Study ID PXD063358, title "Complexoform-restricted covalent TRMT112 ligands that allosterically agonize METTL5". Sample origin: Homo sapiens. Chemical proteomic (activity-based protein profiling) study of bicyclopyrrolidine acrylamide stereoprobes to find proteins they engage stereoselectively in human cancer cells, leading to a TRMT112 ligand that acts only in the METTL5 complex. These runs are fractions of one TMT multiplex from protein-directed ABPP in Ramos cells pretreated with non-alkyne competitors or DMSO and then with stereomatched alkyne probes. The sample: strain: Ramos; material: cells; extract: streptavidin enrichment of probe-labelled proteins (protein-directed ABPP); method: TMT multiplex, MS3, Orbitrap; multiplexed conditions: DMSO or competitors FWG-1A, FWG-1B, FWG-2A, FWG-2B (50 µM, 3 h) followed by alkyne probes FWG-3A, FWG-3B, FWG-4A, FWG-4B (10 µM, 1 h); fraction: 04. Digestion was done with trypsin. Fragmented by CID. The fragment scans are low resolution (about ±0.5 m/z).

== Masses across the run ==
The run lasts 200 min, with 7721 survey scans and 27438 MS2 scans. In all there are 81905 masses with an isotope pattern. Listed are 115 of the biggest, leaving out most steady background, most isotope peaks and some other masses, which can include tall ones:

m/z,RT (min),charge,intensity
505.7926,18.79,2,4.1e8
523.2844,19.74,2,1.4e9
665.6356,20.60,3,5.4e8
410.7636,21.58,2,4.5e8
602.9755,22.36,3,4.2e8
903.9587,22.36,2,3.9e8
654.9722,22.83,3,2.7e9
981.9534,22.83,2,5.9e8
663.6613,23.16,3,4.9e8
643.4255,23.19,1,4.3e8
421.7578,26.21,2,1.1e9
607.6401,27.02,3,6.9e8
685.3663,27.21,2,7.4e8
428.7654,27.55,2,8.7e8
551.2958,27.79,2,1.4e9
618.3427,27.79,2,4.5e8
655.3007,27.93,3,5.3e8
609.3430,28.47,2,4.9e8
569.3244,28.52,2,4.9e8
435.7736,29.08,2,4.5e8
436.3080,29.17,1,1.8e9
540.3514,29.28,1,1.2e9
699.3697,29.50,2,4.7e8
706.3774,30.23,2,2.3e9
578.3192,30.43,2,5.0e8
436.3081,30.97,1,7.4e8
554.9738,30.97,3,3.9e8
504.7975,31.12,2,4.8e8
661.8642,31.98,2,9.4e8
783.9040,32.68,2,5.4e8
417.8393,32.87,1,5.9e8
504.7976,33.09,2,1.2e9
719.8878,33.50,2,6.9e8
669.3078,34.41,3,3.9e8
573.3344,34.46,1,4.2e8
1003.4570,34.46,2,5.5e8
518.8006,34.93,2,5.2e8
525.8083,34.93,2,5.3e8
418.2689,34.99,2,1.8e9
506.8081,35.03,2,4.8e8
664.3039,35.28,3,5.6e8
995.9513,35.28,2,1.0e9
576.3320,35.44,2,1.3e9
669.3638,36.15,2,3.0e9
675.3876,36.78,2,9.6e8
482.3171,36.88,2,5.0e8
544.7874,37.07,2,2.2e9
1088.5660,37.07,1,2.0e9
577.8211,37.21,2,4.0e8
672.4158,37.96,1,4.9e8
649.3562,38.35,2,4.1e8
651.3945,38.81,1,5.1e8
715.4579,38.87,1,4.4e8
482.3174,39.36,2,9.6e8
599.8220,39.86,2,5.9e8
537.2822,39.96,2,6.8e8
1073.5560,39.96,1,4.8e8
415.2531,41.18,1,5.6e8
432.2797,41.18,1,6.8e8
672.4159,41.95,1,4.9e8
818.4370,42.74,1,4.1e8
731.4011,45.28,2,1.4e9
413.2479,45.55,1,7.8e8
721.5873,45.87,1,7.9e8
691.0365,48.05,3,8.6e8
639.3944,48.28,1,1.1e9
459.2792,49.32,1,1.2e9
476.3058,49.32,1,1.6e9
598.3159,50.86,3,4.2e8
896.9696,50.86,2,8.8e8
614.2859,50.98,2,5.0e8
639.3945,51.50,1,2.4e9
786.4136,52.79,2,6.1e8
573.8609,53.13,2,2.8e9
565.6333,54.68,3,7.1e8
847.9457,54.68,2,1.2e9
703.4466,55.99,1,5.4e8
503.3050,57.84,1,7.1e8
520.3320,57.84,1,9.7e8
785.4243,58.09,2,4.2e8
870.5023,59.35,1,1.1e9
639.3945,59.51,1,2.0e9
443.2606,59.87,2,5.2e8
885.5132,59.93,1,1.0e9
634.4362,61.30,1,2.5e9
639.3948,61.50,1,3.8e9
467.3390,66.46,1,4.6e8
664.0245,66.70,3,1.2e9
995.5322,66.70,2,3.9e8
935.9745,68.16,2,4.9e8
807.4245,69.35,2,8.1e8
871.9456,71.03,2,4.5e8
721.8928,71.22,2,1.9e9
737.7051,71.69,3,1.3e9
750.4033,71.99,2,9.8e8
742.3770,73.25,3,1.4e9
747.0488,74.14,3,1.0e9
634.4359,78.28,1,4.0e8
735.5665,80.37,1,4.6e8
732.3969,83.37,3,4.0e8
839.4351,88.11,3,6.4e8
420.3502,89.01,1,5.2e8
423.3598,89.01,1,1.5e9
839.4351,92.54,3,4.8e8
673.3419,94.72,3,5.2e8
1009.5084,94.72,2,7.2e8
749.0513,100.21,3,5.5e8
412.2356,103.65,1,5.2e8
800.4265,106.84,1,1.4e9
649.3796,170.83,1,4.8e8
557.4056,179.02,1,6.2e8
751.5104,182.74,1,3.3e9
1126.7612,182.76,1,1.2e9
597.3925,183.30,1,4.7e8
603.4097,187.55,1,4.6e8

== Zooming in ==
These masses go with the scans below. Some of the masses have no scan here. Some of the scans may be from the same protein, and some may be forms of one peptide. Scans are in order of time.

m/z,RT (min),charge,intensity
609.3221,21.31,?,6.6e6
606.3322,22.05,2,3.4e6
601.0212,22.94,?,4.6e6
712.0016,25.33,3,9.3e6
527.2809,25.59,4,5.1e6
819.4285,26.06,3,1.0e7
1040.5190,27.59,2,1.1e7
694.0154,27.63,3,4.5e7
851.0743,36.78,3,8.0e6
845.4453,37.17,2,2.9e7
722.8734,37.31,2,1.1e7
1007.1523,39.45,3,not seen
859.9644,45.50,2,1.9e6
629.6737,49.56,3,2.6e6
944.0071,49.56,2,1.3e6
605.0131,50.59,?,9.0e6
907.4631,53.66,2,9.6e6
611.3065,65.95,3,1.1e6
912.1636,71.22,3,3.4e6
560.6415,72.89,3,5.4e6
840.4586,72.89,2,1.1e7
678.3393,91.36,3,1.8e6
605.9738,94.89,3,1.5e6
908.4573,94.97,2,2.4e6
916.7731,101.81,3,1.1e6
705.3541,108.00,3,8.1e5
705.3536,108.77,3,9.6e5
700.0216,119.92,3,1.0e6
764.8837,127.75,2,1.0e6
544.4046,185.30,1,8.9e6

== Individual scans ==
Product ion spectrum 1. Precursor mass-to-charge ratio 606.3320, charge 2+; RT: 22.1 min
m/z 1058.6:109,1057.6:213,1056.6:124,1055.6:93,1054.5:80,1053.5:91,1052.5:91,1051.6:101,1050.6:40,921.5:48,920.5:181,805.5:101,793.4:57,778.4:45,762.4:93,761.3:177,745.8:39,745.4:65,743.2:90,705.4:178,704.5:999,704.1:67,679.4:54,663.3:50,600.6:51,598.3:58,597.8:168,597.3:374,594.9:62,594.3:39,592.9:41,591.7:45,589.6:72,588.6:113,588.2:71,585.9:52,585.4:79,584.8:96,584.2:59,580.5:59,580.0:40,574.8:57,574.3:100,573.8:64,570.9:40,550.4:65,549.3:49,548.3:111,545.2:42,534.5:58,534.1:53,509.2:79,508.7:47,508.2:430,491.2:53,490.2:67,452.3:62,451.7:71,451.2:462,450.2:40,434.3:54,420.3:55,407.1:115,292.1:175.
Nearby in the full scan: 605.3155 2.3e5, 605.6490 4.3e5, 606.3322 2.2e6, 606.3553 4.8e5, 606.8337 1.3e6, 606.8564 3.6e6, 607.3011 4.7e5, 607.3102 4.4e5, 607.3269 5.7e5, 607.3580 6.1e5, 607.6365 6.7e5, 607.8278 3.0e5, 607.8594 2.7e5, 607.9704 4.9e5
Best match: YQDTPGVK(+304.21) - 98%
Assignments: b2 at 292.1 | b3 at 407.1 | y1-NH3 at 434.3 | y1 at 451.2 | b4-H2O at 490.2 | b4 at 508.2 | y2 at 550.4 | b5-NH3 at 588.2 | parent-H2O^2 at 597.3 | y4 at 704.5 | y4 13C at 705.4 | b7-H2O at 743.2 | b7 at 761.3 | b7 13C at 762.4 | y5 at 805.5 | y6 at 920.5 | y6 13C at 921.5

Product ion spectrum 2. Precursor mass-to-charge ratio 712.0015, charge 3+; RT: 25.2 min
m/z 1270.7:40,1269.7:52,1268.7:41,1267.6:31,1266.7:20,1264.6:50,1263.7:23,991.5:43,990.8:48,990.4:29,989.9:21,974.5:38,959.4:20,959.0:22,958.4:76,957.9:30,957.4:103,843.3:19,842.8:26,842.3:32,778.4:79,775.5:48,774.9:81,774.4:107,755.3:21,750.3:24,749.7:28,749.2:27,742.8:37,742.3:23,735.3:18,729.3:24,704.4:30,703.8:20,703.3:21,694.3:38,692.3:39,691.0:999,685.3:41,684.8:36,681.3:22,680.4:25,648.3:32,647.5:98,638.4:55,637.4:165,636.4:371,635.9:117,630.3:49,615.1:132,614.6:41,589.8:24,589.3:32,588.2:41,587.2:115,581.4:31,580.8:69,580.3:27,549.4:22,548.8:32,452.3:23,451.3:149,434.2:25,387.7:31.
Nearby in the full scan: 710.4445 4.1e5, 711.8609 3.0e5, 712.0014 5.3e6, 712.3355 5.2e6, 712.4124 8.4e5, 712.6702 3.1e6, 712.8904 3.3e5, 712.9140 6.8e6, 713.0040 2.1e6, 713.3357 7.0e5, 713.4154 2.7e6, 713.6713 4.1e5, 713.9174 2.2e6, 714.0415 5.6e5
Best match: (+42.01)-ADSRDPASDQM(+15.99)QHWK(+304.21) - 99%
Assignments: y1 at 451.3 | y1 13C at 452.3 | b5 at 587.2 | b5 13C at 588.2 | y13^3 at 636.4 | y2 at 637.4 | y2 13C at 638.4 | b7 at 755.3 | y10^2 at 774.9 | b9 at 957.4

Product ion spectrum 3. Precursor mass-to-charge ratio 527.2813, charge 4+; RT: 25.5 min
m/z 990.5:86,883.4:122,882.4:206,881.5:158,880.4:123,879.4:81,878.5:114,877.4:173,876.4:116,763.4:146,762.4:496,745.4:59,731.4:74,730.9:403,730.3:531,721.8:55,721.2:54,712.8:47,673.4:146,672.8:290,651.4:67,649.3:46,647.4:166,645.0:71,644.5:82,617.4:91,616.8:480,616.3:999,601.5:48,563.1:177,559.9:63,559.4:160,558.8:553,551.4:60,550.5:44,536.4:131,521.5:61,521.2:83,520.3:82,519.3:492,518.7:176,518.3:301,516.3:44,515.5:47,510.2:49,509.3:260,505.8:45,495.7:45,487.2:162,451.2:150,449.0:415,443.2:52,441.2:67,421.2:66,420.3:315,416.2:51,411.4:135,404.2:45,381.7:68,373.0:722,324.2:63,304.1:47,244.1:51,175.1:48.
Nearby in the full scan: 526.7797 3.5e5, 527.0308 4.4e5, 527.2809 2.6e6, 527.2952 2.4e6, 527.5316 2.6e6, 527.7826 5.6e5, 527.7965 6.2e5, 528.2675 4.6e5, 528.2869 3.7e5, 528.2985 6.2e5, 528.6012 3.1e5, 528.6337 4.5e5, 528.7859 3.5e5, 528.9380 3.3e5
Best match: (+304.21)-DVQDLDGGK(+304.21)EHER - 99%
Assignments: y1 at 175.1 | y2 at 304.1 | y7^3 at 373.0 | y8^3 at 411.4 | b1 at 420.3 | b1 13C at 421.2 | y3 at 441.2 | y9^3 at 449.0 | b6^2 at 495.7 | b2 at 519.3 | b2 13C at 520.3 | y7^2 at 558.8 | y12^3 at 563.1 | y8^2 at 616.3 | b3 at 647.4 | y9^2 at 672.8 | y10^2 at 730.3 | b4-NH3 at 745.4 | b4 at 762.4 | b4 13C at 763.4 | b6 at 990.5

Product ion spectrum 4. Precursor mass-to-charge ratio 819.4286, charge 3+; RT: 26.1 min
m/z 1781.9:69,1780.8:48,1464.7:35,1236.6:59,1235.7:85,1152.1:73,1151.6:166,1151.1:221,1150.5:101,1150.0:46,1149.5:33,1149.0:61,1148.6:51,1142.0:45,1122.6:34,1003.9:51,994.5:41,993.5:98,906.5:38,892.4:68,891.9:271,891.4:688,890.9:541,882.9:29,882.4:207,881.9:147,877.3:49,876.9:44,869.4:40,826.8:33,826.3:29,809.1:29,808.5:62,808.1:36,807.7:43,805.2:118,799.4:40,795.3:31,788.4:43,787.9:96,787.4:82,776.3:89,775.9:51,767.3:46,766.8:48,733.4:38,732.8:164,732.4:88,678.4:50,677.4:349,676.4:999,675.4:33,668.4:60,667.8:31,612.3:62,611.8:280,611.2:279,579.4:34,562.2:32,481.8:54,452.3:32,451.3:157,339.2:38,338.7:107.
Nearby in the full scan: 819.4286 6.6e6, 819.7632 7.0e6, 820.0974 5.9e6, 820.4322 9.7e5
Best match: (+304.21)-SRPTSEGSDIESTEPQK(+304.21) - 99%
Assignments: y3^2 at 338.7 | y1 at 451.3 | y1 13C at 452.3 | b6^2 at 481.8 | y2 at 579.4 | b9^2 at 611.8 | b10^2 at 667.8 | y3 at 676.4 | y3 13C at 677.4 | b11^2 at 732.8 | b12^2 at 776.3 | y4-H2O at 787.4 | b14-H2O^2 at 881.9 | b14^2 at 891.4 | y6 at 993.5 | y7 at 1122.6 | y8 at 1235.7 | y8 13C at 1236.6 | b14 at 1780.8

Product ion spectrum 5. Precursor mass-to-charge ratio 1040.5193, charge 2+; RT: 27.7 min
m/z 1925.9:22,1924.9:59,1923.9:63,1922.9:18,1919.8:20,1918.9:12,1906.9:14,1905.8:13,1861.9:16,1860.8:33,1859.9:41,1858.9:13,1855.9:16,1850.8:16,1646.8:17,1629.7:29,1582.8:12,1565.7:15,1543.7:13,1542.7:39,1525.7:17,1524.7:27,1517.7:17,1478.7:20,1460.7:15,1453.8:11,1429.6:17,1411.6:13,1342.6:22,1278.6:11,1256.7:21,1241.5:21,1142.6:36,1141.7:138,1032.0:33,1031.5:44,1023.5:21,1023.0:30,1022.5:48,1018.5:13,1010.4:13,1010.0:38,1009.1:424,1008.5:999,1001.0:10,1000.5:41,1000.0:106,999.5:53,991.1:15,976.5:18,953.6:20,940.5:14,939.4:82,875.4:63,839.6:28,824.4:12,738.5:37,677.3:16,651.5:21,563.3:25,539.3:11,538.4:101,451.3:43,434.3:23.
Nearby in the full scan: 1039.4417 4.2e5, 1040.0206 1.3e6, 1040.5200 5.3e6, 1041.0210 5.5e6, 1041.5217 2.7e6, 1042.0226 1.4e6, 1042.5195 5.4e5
Best match: (+304.21)-EENM(+15.99)DTSNTSISK(+304.21) - 99%
Assignments: y1 at 451.3 | y2 at 538.4 | y2 13C at 539.3 | b2 at 563.3 | y3 at 651.5 | y4 at 738.5 | b4 at 824.4 | y5 at 839.6 | b5 at 939.4 | b5 13C at 940.5 | b6-H2O at 1022.5 | parent-H2O^2 at 1031.5 | y8 at 1141.7 | y8 13C at 1142.6 | b8 at 1241.5 | y9 at 1256.7 | b9 at 1342.6 | b10-H2O at 1411.6 | b10 at 1429.6 | b11-H2O at 1524.7 | b11 at 1542.7 | b11 13C at 1543.7

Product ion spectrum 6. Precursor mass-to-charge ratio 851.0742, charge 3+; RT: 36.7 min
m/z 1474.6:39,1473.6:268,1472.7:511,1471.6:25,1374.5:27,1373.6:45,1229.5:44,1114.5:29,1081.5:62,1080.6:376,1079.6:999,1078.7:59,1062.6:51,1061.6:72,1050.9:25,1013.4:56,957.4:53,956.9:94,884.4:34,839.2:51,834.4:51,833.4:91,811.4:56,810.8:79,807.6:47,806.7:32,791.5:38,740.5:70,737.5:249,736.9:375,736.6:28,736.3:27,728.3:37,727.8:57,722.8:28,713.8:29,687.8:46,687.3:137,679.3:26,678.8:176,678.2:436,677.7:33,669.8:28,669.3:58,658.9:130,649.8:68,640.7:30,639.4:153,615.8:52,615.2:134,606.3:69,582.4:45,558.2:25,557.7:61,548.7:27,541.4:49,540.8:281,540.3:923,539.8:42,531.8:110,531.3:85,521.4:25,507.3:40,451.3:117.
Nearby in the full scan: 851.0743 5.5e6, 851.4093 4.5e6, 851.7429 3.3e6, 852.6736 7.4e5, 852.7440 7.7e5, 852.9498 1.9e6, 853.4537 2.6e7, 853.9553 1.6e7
Best match: (+304.21)-SESEM(+15.99)ETDSGVPQNTGMK(+304.21) - 99%
Assignments: y1 at 451.3 | b2 at 521.4 | y7^2 at 540.3 | y2 at 582.4 | b8^2 at 615.2 | y3 at 639.4 | b9^2 at 658.9 | b10-H2O^2 at 678.2 | b10^2 at 687.3 | b11-H2O^2 at 727.8 | b11^2 at 736.9 | b4 at 737.5 | y4 at 740.5 | b5 at 884.4 | b15^2 at 956.9 | b6 at 1013.4 | y7-H2O at 1061.6 | y7 at 1079.6 | b7 at 1114.5 | b8 at 1229.5 | b10 at 1373.6 | b10 13C at 1374.5 | b11 at 1472.7 | b11 13C at 1473.6

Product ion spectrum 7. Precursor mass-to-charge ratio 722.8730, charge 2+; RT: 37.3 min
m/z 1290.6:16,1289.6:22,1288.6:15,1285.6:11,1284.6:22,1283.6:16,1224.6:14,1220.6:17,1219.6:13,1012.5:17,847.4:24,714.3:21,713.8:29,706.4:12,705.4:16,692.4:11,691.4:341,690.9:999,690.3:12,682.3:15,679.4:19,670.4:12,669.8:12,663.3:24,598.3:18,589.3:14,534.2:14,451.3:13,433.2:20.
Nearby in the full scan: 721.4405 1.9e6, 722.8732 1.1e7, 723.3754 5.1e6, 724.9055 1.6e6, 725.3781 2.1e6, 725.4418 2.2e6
Best match: (+304.21)-QGVEEM(+15.99)LYR - 90%
Assignments: y3 at 451.3 | parent-H2O^2 at 713.8 | b5 at 847.4

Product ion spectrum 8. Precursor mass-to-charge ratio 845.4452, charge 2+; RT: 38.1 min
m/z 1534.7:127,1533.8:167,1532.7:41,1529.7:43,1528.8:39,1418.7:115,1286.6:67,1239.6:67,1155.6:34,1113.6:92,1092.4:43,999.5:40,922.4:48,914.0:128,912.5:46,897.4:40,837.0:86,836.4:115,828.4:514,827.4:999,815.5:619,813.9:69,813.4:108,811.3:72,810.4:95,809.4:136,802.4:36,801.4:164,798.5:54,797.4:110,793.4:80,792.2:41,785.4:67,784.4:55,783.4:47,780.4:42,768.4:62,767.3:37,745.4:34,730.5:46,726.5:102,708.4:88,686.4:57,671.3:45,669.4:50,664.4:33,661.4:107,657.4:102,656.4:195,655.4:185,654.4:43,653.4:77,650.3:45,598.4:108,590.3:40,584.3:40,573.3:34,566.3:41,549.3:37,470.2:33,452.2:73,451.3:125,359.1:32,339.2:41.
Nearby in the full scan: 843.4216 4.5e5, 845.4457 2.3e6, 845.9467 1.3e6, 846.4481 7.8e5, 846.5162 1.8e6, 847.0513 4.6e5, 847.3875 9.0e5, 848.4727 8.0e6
Best match: (+304.21)-VMEEESTEK(+304.21) - 90%
Assignments: y1 at 451.3 | y4 at 768.4 | b4 at 793.4 | parent-H2O^2 at 836.4 | y5 at 897.4 | b5 at 922.4 | b7-H2O at 1092.4 | y7 at 1155.6 | b8 at 1239.6 | y8 at 1286.6

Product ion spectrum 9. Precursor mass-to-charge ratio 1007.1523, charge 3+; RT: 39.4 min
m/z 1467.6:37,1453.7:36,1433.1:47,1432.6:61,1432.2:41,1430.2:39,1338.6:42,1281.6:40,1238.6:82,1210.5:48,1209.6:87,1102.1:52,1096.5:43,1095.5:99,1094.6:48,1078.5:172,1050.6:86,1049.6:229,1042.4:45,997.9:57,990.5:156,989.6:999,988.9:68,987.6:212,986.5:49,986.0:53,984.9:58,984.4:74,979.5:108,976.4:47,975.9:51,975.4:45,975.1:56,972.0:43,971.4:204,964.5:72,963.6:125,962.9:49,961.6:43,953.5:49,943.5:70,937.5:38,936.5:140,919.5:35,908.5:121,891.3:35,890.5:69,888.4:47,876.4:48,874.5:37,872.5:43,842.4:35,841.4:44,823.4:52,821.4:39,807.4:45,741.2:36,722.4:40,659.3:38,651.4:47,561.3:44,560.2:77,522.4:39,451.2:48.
Best match: LSTSQDAAC(+57.02)K(+304.21)DAEEC(+57.02)PETAEAK(+304.21) - 90%
Assignments: y1 at 451.2 | y2 at 522.4 | y3 at 651.4 | y4 at 722.4 | y5 at 823.4 | b13^2 at 841.4 | y21-H2O^3 at 963.6 | y7 at 1049.6 | y7 13C at 1050.6 | y8 at 1209.6 | y8 13C at 1210.5 | y9 at 1338.6 | y10 at 1467.6

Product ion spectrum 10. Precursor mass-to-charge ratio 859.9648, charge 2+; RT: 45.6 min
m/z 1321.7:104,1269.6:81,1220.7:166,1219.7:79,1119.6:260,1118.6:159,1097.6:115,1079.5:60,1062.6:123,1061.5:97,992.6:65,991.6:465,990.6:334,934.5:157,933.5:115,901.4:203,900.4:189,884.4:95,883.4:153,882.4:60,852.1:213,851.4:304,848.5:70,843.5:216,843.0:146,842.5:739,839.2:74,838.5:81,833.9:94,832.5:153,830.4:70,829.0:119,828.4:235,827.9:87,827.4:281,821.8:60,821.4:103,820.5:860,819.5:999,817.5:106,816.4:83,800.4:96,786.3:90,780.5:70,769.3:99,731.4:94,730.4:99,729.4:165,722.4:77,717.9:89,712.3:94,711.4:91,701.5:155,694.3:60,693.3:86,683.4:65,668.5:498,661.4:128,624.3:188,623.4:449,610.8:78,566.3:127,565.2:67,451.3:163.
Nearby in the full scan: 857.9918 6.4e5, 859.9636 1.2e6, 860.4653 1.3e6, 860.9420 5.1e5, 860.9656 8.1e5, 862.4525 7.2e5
Best match: ADVLTTGAGNPVGDK(+304.21) - 99%
Assignments: y1 at 451.3 | y2 at 566.3 | y10^2 at 610.8 | y3 at 623.4 | y3 13C at 624.3 | b8-H2O at 711.4 | y4 at 722.4 | b8 at 729.4 | b8 13C at 730.4 | b9 at 786.3 | y5 at 819.5 | parent-H2O^2 at 851.4 | b10-H2O at 882.4 | b10-NH3 at 883.4 | b10-NH3 13C at 884.4 | b10 at 900.4 | y6 at 933.5 | y7 at 990.6 | y8 at 1061.5 | b12-NH3 at 1079.5 | y9 at 1118.6 | y10 at 1219.7

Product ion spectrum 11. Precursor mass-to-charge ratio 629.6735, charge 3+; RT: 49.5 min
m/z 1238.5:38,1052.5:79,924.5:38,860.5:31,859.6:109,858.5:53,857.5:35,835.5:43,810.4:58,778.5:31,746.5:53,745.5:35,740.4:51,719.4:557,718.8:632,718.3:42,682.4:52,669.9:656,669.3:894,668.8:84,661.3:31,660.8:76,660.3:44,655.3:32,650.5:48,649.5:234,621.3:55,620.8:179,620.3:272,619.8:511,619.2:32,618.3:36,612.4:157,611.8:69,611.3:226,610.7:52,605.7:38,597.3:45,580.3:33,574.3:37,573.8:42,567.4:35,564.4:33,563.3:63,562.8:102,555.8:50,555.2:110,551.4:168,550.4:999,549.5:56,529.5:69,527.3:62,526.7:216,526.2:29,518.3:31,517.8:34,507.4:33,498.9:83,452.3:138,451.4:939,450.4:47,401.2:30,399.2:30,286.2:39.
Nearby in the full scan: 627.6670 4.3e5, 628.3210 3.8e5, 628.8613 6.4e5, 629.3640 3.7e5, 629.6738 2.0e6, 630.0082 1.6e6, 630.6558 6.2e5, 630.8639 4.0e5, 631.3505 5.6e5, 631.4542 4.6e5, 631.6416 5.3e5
Best match: (+304.21)-DFDQNQGEVVK(+304.21) - 99%
Assignments: y1 at 451.4 | y1 13C at 452.3 | b6^2 at 526.7 | y2 at 550.4 | y2 13C at 551.4 | b7^2 at 555.2 | b2 at 567.4 | b8^2 at 619.8 | y3 at 649.5 | y3 13C at 650.5 | b9^2 at 669.3 | b3 at 682.4 | b10^2 at 718.8 | y4 at 778.5 | b4 at 810.4 | y5 at 835.5 | b5 at 924.5 | b6 at 1052.5 | b8 at 1238.5

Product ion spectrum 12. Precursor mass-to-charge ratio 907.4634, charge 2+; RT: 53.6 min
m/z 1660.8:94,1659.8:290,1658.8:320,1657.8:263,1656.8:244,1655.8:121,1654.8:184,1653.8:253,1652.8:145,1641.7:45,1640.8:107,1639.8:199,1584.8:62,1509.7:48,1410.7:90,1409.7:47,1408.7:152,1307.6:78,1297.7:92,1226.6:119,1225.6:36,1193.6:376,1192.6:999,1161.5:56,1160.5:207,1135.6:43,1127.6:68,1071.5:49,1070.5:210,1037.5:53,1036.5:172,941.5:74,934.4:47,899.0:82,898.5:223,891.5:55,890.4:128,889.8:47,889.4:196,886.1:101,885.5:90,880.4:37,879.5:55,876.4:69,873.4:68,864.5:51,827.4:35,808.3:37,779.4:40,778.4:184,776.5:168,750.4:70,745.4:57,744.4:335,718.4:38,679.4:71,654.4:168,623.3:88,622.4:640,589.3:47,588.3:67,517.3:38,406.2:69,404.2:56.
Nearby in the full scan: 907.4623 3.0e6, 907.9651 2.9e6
Best match: (+304.21)-TTDGVYEGVAIGGDR - 99%
Assignments: y4 at 404.2 | b1 at 406.2 | y5 at 517.3 | y6 at 588.3 | b3 at 622.4 | b3 13C at 623.3 | y13^2 at 654.4 | b4 at 679.4 | y8 at 744.4 | y8 13C at 745.4 | a5 at 750.4 | b5 at 778.4 | b5 13C at 779.4 | y9 at 873.4 | parent-H2O^2 at 898.5 | b6 at 941.5 | y10 at 1036.5 | y10 13C at 1037.5 | b7 at 1070.5 | b7 13C at 1071.5 | b8 at 1127.6 | y11 at 1135.6 | y12 at 1192.6 | y12 13C at 1193.6 | b9 at 1226.6 | b10 at 1297.7 | y13 at 1307.6 | y14 at 1408.7 | y14 13C at 1409.7 | b11 at 1410.7 | b14 at 1639.8 | b14 13C at 1640.8

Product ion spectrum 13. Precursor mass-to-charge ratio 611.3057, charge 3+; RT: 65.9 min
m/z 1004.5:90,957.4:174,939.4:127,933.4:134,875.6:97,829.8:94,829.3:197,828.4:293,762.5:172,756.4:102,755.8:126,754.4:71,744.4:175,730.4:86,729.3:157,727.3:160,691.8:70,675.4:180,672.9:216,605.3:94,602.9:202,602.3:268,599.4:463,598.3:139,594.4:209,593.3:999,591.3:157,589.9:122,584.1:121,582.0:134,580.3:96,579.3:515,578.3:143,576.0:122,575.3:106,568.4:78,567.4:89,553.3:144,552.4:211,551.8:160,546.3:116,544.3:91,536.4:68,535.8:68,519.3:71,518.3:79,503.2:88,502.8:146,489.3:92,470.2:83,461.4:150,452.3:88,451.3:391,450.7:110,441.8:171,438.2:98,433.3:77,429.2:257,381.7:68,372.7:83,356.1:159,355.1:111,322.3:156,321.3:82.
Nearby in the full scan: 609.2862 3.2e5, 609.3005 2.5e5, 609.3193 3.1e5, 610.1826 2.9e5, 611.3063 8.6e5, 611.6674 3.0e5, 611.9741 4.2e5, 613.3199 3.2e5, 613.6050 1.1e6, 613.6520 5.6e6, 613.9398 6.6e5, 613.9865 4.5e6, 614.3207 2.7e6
Best match: (+304.21)-QIESLETEM(+15.99)EFR - 99%
Assignments: y2 at 322.3 | b4^2 at 381.7 | b1 at 433.3 | y3 at 451.3 | y3 13C at 452.3 | b6^2 at 502.8 | a2 at 518.3 | y8^2 at 535.8 | b2 at 546.3 | y9^2 at 579.3 | y4 at 598.3 | b3 at 675.4 | y5 at 727.3 | b4-H2O at 744.4 | b10^2 at 755.8 | b4 at 762.5 | y6 at 828.4 | y6 13C at 829.3 | b5 at 875.6 | y7 at 957.4 | b6 at 1004.5

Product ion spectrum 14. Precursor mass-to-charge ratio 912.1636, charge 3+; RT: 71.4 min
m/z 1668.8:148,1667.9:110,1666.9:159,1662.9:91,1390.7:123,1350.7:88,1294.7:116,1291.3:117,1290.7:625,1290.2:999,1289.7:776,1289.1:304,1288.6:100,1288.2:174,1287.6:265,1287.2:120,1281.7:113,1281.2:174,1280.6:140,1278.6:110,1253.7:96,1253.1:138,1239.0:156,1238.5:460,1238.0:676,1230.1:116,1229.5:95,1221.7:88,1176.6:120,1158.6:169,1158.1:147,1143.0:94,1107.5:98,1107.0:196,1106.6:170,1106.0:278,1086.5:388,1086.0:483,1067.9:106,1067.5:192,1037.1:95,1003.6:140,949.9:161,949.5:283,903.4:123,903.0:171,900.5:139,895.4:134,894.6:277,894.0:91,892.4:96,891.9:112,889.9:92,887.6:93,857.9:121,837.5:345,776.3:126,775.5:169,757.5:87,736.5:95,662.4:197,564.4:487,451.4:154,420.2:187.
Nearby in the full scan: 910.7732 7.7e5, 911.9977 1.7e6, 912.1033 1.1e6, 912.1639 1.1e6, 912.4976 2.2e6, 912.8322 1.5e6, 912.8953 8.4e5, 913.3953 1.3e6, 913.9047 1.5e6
Best match: (+304.21)-DIEISTEEEK(+304.21)DTGDLK(+304.21) - 99%
Assignments: b1 at 420.2 | y1 at 451.4 | y2 at 564.4 | b3 at 662.4 | y4 at 736.5 | y8^2 or b4-H2O at 757.5 | b4 at 775.5 | y5 at 837.5 | b10^2 at 891.9 | b11^2 at 949.5 | y13^2 at 1037.1 | b14^2 at 1086.0 | y15^2 at 1158.6 | b8 at 1221.7 | b9 at 1350.7

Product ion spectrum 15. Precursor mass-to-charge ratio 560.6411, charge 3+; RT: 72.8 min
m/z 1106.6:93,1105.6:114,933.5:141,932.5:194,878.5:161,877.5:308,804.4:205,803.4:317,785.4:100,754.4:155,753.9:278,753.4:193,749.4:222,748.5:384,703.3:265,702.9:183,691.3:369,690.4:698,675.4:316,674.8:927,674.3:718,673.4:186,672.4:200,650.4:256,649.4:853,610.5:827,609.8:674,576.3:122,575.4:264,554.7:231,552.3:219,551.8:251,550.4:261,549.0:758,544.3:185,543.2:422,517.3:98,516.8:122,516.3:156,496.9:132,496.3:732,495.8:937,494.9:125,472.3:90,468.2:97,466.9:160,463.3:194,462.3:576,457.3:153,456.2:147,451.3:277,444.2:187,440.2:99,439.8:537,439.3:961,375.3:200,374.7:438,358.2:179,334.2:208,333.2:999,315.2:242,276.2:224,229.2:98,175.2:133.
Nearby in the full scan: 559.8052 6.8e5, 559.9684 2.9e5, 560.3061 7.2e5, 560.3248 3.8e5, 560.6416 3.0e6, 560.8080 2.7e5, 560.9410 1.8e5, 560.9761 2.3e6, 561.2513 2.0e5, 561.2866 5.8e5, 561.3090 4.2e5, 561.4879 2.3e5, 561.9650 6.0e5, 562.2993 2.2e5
Best match: (+304.21)-SSAVVELDLEGTR - 99%
Assignments: y1 at 175.2 | y2 at 276.2 | y3-H2O at 315.2 | y3 at 333.2 | b6^2 at 439.3 | y4-H2O at 444.2 | a2 at 451.3 | y4 at 462.3 | y4 13C at 463.3 | y8^2 at 466.9 | b7^2 at 495.8 | y9^2 at 516.3 | b3 at 550.4 | parent-H2O^3 at 554.7 | y5 at 575.4 | y5 13C at 576.3 | b9^2 at 609.8 | b4 at 649.4 | b4 13C at 650.4 | y6-H2O at 672.4 | b10^2 at 674.8 | y6 at 690.4 | y6 13C at 691.3 | b11^2 at 702.9 | b5 at 748.5 | b5 13C at 749.4 | b12^2 at 753.9 | y7 at 803.4 | y7 13C at 804.4 | b6 at 877.5 | b6 13C at 878.5 | y8 at 932.5 | y8 13C at 933.5 | b8 at 1105.6 | b8 13C at 1106.6

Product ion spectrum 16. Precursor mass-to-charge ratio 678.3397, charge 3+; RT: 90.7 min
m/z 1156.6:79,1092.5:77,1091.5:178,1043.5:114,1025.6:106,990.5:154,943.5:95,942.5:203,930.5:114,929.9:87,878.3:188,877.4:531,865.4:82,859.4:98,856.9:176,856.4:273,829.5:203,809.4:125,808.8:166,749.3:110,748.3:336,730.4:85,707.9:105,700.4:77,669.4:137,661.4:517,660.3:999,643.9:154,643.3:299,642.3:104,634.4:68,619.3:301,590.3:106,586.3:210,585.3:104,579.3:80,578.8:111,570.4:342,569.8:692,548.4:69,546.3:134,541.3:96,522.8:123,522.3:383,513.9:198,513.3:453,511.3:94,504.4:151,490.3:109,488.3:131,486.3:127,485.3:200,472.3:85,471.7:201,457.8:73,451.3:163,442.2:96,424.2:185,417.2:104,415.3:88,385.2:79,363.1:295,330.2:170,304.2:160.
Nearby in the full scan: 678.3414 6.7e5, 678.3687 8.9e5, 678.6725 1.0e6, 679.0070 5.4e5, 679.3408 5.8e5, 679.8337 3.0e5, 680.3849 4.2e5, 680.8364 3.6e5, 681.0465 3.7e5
Best match: (+304.21)-TFM(+15.99)EITLEEDSIER - 99%
Assignments: y2 at 304.2 | y3 at 417.2 | y4 at 504.4 | b6^2 at 522.3 | y9^2 at 546.3 | b7-H2O^2 at 569.8 | b7^2 at 578.8 | y5 at 619.3 | b8-H2O^2 at 634.4 | b8^2 at 643.3 | b3 at 700.4 | b9^2 at 707.9 | y6 at 748.3 | y6 13C at 749.3 | b11^2 at 808.8 | b4 at 829.5 | b12-H2O^2 at 856.4 | y7-H2O at 859.4 | b12^2 at 865.4 | y7 at 877.4 | y7 13C at 878.3 | b13^2 at 929.9 | b5 at 942.5 | b5 13C at 943.5 | y8 at 990.5 | b6-H2O at 1025.6 | b6 at 1043.5 | y9 at 1091.5 | y9 13C at 1092.5 | b7 at 1156.6

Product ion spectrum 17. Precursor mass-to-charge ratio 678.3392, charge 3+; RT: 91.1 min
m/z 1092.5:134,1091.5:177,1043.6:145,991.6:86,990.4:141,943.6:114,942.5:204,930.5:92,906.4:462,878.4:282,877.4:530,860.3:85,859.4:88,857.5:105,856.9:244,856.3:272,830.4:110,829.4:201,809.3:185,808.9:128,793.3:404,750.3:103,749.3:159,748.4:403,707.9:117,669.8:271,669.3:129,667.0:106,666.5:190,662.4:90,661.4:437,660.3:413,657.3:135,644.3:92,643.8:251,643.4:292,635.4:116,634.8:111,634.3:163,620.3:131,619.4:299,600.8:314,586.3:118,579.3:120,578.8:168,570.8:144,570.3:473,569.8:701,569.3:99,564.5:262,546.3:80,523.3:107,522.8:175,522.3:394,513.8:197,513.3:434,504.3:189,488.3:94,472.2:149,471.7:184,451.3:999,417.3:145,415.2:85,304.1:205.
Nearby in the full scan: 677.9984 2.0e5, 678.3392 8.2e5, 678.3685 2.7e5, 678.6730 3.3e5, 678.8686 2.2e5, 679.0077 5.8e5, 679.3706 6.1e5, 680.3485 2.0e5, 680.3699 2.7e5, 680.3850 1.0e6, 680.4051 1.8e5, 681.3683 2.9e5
Same precursor as scan 16 and at about the same time. The peaks in common include scan 16's y3, y4, y5, y6, y7, y8, y9 and y9^2.
Best match: (+304.21)-TFM(+15.99)EITLEEDSIER - 99%
Assignments: y2 at 304.1 | y3 at 417.3 | y4 at 504.3 | b6^2 at 522.3 | y9^2 at 546.3 | b7-H2O^2 at 569.8 | b7^2 at 578.8 | y5 at 619.4 | y5 13C at 620.3 | b8-H2O^2 at 634.3 | b8^2 at 643.4 | b9^2 at 707.9 | y6 at 748.4 | y6 13C at 749.3 | b11^2 at 809.3 | b4 at 829.4 | b4 13C at 830.4 | y7 at 877.4 | y7 13C at 878.4 | b5 at 942.5 | b5 13C at 943.6 | y8 at 990.4 | y8 13C at 991.6 | b6 at 1043.6 | y9 at 1091.5 | y9 13C at 1092.5

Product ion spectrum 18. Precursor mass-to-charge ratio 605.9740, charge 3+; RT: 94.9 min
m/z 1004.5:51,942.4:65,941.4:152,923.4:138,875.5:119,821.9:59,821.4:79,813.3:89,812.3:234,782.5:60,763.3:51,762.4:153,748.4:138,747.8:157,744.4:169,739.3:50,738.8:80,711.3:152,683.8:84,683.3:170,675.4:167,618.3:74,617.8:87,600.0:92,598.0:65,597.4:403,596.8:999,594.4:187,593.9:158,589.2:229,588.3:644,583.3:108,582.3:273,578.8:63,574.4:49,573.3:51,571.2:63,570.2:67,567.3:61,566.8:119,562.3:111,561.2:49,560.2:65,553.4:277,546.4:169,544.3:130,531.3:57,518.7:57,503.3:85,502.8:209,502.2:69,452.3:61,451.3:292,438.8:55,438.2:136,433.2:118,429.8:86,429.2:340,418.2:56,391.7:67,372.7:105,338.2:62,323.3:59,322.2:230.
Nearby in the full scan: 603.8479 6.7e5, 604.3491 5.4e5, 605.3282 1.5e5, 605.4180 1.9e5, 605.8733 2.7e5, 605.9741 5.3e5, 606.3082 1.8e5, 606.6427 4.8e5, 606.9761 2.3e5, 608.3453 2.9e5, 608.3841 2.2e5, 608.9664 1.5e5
Against scan 13, this peptide measures about 16.00 Da lighter. Shared peaks include scan 13's b2, b3, b4, b5, b6, b6^2, y2 and y3. Moved by the same mass, divided by the ion's charge: that scan's b10^2 to 747.8, y4 to 582.3, y5 to 711.3, y6 to 812.3, y7 to 941.4.
Best match: (+304.21)-QIESLETEMEFR - 99%
Assignments: y2 at 322.2 | b1 at 433.2 | y3 at 451.3 | y3 13C at 452.3 | b6^2 at 502.8 | b7-H2O^2 at 544.3 | b2 at 546.4 | b7^2 at 553.4 | y9-H2O^2 at 562.3 | y4 at 582.3 | y4 13C at 583.3 | parent-H2O^3 at 600.0 | b8^2 at 617.8 | b3 at 675.4 | b9^2 or y11-H2O^2 at 683.3 | y5 at 711.3 | b10-H2O^2 at 738.8 | b4-H2O at 744.4 | b10^2 at 747.8 | b4 at 762.4 | b4 13C at 763.3 | y6 at 812.3 | y6 13C at 813.3 | b11^2 at 821.4 | b5 at 875.5 | y7-H2O at 923.4 | y7 at 941.4 | y7 13C at 942.4 | b6 at 1004.5

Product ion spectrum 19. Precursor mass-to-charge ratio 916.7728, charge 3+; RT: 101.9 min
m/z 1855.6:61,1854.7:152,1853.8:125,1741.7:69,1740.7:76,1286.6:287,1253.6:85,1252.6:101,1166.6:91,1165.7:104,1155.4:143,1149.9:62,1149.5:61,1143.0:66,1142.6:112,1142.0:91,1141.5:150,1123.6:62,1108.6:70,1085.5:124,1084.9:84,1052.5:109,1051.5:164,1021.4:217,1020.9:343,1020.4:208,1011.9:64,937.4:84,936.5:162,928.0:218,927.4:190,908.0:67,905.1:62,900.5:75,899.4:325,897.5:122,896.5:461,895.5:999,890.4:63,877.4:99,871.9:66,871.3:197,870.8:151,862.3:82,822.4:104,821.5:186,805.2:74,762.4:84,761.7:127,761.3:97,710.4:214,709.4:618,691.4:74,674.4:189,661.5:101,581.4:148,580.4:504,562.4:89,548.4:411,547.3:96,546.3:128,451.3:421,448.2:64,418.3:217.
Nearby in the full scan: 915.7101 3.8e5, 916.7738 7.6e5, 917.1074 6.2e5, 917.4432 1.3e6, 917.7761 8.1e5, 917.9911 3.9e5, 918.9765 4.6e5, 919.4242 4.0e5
Best match: (+304.21)-IQQFDDGGSDEEDIWEEK(+304.21) - 99%
Assignments: b1 at 418.3 | y4^2 at 448.2 | y1 at 451.3 | b2 at 546.3 | y2-H2O or y6^2 at 562.4 | y2 at 580.4 | y2 13C at 581.4 | b3 at 674.4 | y3 at 709.4 | y3 13C at 710.4 | b4 at 821.5 | b4 13C at 822.4 | b13^2 at 871.3 | y4-H2O at 877.4 | y4 at 895.5 | y4 13C at 896.5 | b14^2 at 927.4 | b5 at 936.5 | b5 13C at 937.4 | b15^2 at 1020.9 | b6 at 1051.5 | b6 13C at 1052.5 | b16^2 at 1085.5 | b7 at 1108.6 | y6 at 1123.6 | b17^2 at 1149.9 | b8 at 1165.7 | b8 13C at 1166.6 | y7 or b9 at 1252.6 | b13 at 1740.7 | b13 13C at 1741.7 | b14 at 1853.8 | b14 13C at 1854.7

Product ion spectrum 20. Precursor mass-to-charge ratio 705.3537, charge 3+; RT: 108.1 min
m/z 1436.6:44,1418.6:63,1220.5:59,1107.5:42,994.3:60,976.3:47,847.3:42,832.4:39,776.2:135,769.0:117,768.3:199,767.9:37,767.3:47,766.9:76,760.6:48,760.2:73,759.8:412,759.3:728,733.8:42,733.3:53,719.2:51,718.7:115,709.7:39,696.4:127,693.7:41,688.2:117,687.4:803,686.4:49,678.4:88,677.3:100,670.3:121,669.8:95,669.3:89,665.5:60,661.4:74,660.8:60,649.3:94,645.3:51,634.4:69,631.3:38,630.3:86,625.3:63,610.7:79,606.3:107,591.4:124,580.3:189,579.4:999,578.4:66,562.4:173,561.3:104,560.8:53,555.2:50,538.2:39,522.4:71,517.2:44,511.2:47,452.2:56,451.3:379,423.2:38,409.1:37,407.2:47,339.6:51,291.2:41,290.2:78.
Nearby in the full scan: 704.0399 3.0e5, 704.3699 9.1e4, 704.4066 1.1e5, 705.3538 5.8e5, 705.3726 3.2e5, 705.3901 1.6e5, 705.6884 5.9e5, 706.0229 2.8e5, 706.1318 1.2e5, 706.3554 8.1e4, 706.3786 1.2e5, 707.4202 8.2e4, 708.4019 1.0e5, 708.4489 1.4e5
Best match: TDSDEEVAM(+15.99)LLDTVQK(+304.21) - 99%
Assignments: y2^2 at 290.2 | y1 at 451.3 | y1 13C at 452.2 | y7^2 at 560.8 | y2-H2O at 561.3 | y2-NH3 at 562.4 | y2 at 579.4 | y2 13C at 580.3 | b11^2 at 610.7 | y8-H2O^2 at 625.3 | y8^2 at 634.4 | y9^2 at 670.3 | b6 at 677.3 | y3 at 678.4 | b13-H2O^2 at 709.7 | b13^2 at 718.7 | b14-H2O^2 at 759.3 | b14^2 at 768.3 | b7 at 776.2 | b15^2 at 832.4 | b8 at 847.3 | b9-H2O at 976.3 | b9 at 994.3 | b10 at 1107.5 | b11 at 1220.5 | b13-H2O at 1418.6 | b13 at 1436.6

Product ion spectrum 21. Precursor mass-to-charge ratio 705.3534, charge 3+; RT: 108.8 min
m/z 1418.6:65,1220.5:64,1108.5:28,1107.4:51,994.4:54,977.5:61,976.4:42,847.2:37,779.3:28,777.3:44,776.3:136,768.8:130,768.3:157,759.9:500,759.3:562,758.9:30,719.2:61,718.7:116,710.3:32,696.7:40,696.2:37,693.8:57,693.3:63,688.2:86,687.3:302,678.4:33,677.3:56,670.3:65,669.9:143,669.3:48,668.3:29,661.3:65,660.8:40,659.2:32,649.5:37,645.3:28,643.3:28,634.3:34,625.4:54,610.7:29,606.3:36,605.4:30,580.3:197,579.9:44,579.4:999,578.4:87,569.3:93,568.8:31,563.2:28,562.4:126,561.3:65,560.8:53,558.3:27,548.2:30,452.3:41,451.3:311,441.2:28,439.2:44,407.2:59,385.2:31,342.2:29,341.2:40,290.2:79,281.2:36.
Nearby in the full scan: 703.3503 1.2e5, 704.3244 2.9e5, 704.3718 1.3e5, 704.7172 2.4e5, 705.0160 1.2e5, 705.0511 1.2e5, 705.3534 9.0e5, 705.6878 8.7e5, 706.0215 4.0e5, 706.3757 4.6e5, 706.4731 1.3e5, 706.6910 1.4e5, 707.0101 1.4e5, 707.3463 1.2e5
Same precursor as scan 20. Shared peaks include that scan's b11, b11^2, b13^2, b14^2, y1, y2, y8^2 and y9^2.
Best match: TDSDEEVAM(+15.99)LLDTVQK(+304.21) - 99%
Assignments: y1 at 451.3 | y1 13C at 452.3 | b5 at 548.2 | y2-NH3 at 562.4 | y2-NH3 13C at 563.2 | y2 at 579.4 | b11^2 at 610.7 | y8^2 at 634.3 | b12^2 at 668.3 | y9^2 at 669.9 | b6 at 677.3 | b13^2 at 718.7 | b14-H2O^2 at 759.3 | b14^2 at 768.3 | b7 at 776.3 | b7 13C at 777.3 | b8 at 847.2 | b9-H2O at 976.4 | b9 at 994.4 | b10 at 1107.4 | b10 13C at 1108.5 | b11 at 1220.5 | b13-H2O at 1418.6

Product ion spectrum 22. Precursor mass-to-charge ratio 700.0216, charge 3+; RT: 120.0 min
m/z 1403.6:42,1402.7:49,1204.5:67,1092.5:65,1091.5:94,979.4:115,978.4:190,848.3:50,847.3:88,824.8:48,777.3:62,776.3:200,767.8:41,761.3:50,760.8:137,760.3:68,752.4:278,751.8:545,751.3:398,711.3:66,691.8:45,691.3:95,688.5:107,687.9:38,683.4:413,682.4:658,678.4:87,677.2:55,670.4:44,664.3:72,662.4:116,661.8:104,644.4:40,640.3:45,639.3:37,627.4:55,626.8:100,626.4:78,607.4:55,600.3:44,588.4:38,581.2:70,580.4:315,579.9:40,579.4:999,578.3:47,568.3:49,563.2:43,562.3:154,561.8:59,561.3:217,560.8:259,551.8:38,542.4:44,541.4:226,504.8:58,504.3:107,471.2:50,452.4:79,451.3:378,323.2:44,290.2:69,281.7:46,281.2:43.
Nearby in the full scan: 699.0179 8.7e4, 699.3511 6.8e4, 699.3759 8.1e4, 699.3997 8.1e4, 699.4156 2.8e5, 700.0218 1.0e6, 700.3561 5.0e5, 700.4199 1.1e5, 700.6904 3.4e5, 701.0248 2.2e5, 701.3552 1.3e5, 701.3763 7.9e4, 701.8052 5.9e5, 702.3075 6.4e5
Compared with scan 21, the neutral mass is about 16.00 Da lighter. Shared peaks include scan 21's b6, b7, b8, y1 and y2. Shifted by that mass, divided by the ion's charge: that scan's b9 to 978.4, b10 to 1091.5, b11 to 1204.5, b14^2 to 760.8, y8^2 to 626.8.
Best match: TDSDEEVAMLLDTVQK(+304.21) - 99%
Assignments: y2^2 at 290.2 | y1 at 451.3 | y1 13C at 452.4 | y6^2 at 504.3 | y7^2 at 560.8 | y2 at 579.4 | y8^2 at 626.8 | y9^2 at 662.4 | b6 at 677.2 | y3 at 678.4 | b14-H2O^2 at 751.8 | b14^2 at 760.8 | b7 at 776.3 | b7 13C at 777.3 | b8 at 847.3 | b8 13C at 848.3 | b9 at 978.4 | b9 13C at 979.4 | b10 at 1091.5 | b10 13C at 1092.5 | b11 at 1204.5 | b13-H2O at 1402.7 | b13-H2O 13C at 1403.6

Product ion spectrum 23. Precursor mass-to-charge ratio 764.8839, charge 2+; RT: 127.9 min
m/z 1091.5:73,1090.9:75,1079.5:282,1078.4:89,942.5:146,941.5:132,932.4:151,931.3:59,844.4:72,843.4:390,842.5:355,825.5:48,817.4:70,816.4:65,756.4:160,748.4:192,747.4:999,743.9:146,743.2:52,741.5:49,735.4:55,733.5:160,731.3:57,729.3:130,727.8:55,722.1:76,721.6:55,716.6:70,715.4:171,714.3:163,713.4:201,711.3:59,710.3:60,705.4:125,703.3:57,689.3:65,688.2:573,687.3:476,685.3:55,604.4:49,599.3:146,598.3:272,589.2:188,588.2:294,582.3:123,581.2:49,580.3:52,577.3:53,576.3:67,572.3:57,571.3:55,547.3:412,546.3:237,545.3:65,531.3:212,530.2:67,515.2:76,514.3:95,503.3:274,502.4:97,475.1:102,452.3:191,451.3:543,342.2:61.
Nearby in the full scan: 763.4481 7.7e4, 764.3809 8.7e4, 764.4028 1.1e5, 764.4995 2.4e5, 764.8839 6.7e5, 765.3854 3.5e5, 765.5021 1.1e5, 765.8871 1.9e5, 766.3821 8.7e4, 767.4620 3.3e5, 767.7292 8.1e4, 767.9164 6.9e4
Best match: NMQDVVEDFK(+304.21) - 99%
Assignments: y1 at 451.3 | y1 13C at 452.3 | y2-H2O at 580.3 | b5 at 588.2 | y2 at 598.3 | b6 at 687.3 | y3 at 713.4 | b7 at 816.4 | y4 at 842.5 | b8 at 931.3 | y5 at 941.5 | b9 at 1078.4

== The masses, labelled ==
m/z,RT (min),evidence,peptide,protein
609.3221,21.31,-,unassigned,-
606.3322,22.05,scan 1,YQDTPGVK(+304.21),ACLY
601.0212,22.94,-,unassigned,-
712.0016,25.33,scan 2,(+42.01)-ADSRDPASDQM(+15.99)QHWK(+304.21),CAT
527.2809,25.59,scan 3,(+304.21)-DVQDLDGGK(+304.21)EHER,RUFY1
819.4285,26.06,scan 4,(+304.21)-SRPTSEGSDIESTEPQK(+304.21),LARP7
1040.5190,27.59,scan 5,(+304.21)-EENM(+15.99)DTSNTSISK(+304.21),LARP7
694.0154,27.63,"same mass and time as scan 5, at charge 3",(+304.21)-EENM(+15.99)DTSNTSISK(+304.21),LARP7
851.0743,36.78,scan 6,(+304.21)-SESEM(+15.99)ETDSGVPQNTGMK(+304.21),LARP7
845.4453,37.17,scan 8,(+304.21)-VMEEESTEK(+304.21),LARP7
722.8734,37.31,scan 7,(+304.21)-QGVEEM(+15.99)LYR,NCAPG2
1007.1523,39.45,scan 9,LSTSQDAAC(+57.02)K(+304.21)DAEEC(+57.02)PETAEAK(+304.21),PPP6R3
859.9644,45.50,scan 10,ADVLTTGAGNPVGDK(+304.21),CAT
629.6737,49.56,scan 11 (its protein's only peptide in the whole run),(+304.21)-DFDQNQGEVVK(+304.21),LCK (rests on one peptide)
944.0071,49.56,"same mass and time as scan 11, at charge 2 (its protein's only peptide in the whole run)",(+304.21)-DFDQNQGEVVK(+304.21),LCK (rests on one peptide)
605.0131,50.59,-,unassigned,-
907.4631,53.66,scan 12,(+304.21)-TTDGVYEGVAIGGDR,ACLY
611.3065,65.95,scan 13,(+304.21)-QIESLETEM(+15.99)EFR,KIF4A
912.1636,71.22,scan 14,(+304.21)-DIEISTEEEK(+304.21)DTGDLK(+304.21),LARP7
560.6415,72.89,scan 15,(+304.21)-SSAVVELDLEGTR,LARP7
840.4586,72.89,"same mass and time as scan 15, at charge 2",(+304.21)-SSAVVELDLEGTR,LARP7
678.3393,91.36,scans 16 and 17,(+304.21)-TFM(+15.99)EITLEEDSIER,NCAPG2
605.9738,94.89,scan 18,(+304.21)-QIESLETEMEFR,KIF4A
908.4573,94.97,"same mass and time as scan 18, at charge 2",(+304.21)-QIESLETEMEFR,KIF4A
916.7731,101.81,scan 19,(+304.21)-IQQFDDGGSDEEDIWEEK(+304.21),PPP6R3
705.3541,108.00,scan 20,TDSDEEVAM(+15.99)LLDTVQK(+304.21),NCAPG2
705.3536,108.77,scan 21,TDSDEEVAM(+15.99)LLDTVQK(+304.21),NCAPG2
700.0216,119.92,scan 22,TDSDEEVAMLLDTVQK(+304.21),NCAPG2
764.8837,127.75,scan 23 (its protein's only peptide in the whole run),NMQDVVEDFK(+304.21),"KRT75 (or a close relative), a contaminant (rests on one peptide)"
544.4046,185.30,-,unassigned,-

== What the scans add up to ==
- Scans 1 and 12: 2 peptides of ATP-citrate synthase (ACLY, P53396). These scans cover residues 677-691 and 704-711 of its 1101 residues.
- Scans 2 and 10: 2 peptides of Catalase (CAT, P04040). These scans cover residues 2-16 and 24-38 of its 527 residues.
- Scans 4, 5, 6, 8, 14 and 15: 6 peptides of La-related protein 7 (LARP7, Q4G0J3). These scans cover residues 11-19, 96-108, 238-250, 254-270, 333-348 and 411-428 of its 582 residues.
- Scans 7, 16, 17, 20, 21 and 22: 3 peptides of Condensin-2 complex subunit G2 (NCAPG2, Q86XI2). These scans cover residues 321-329, 941-956 and 1114-1127 of its 1143 residues.
- Scans 9 and 19: 2 peptides of Serine/threonine-protein phosphatase 6 regulatory subunit 3 (PPP6R3, Q5H9R7). These scans cover residues 609-626 and 822-843 of its 873 residues.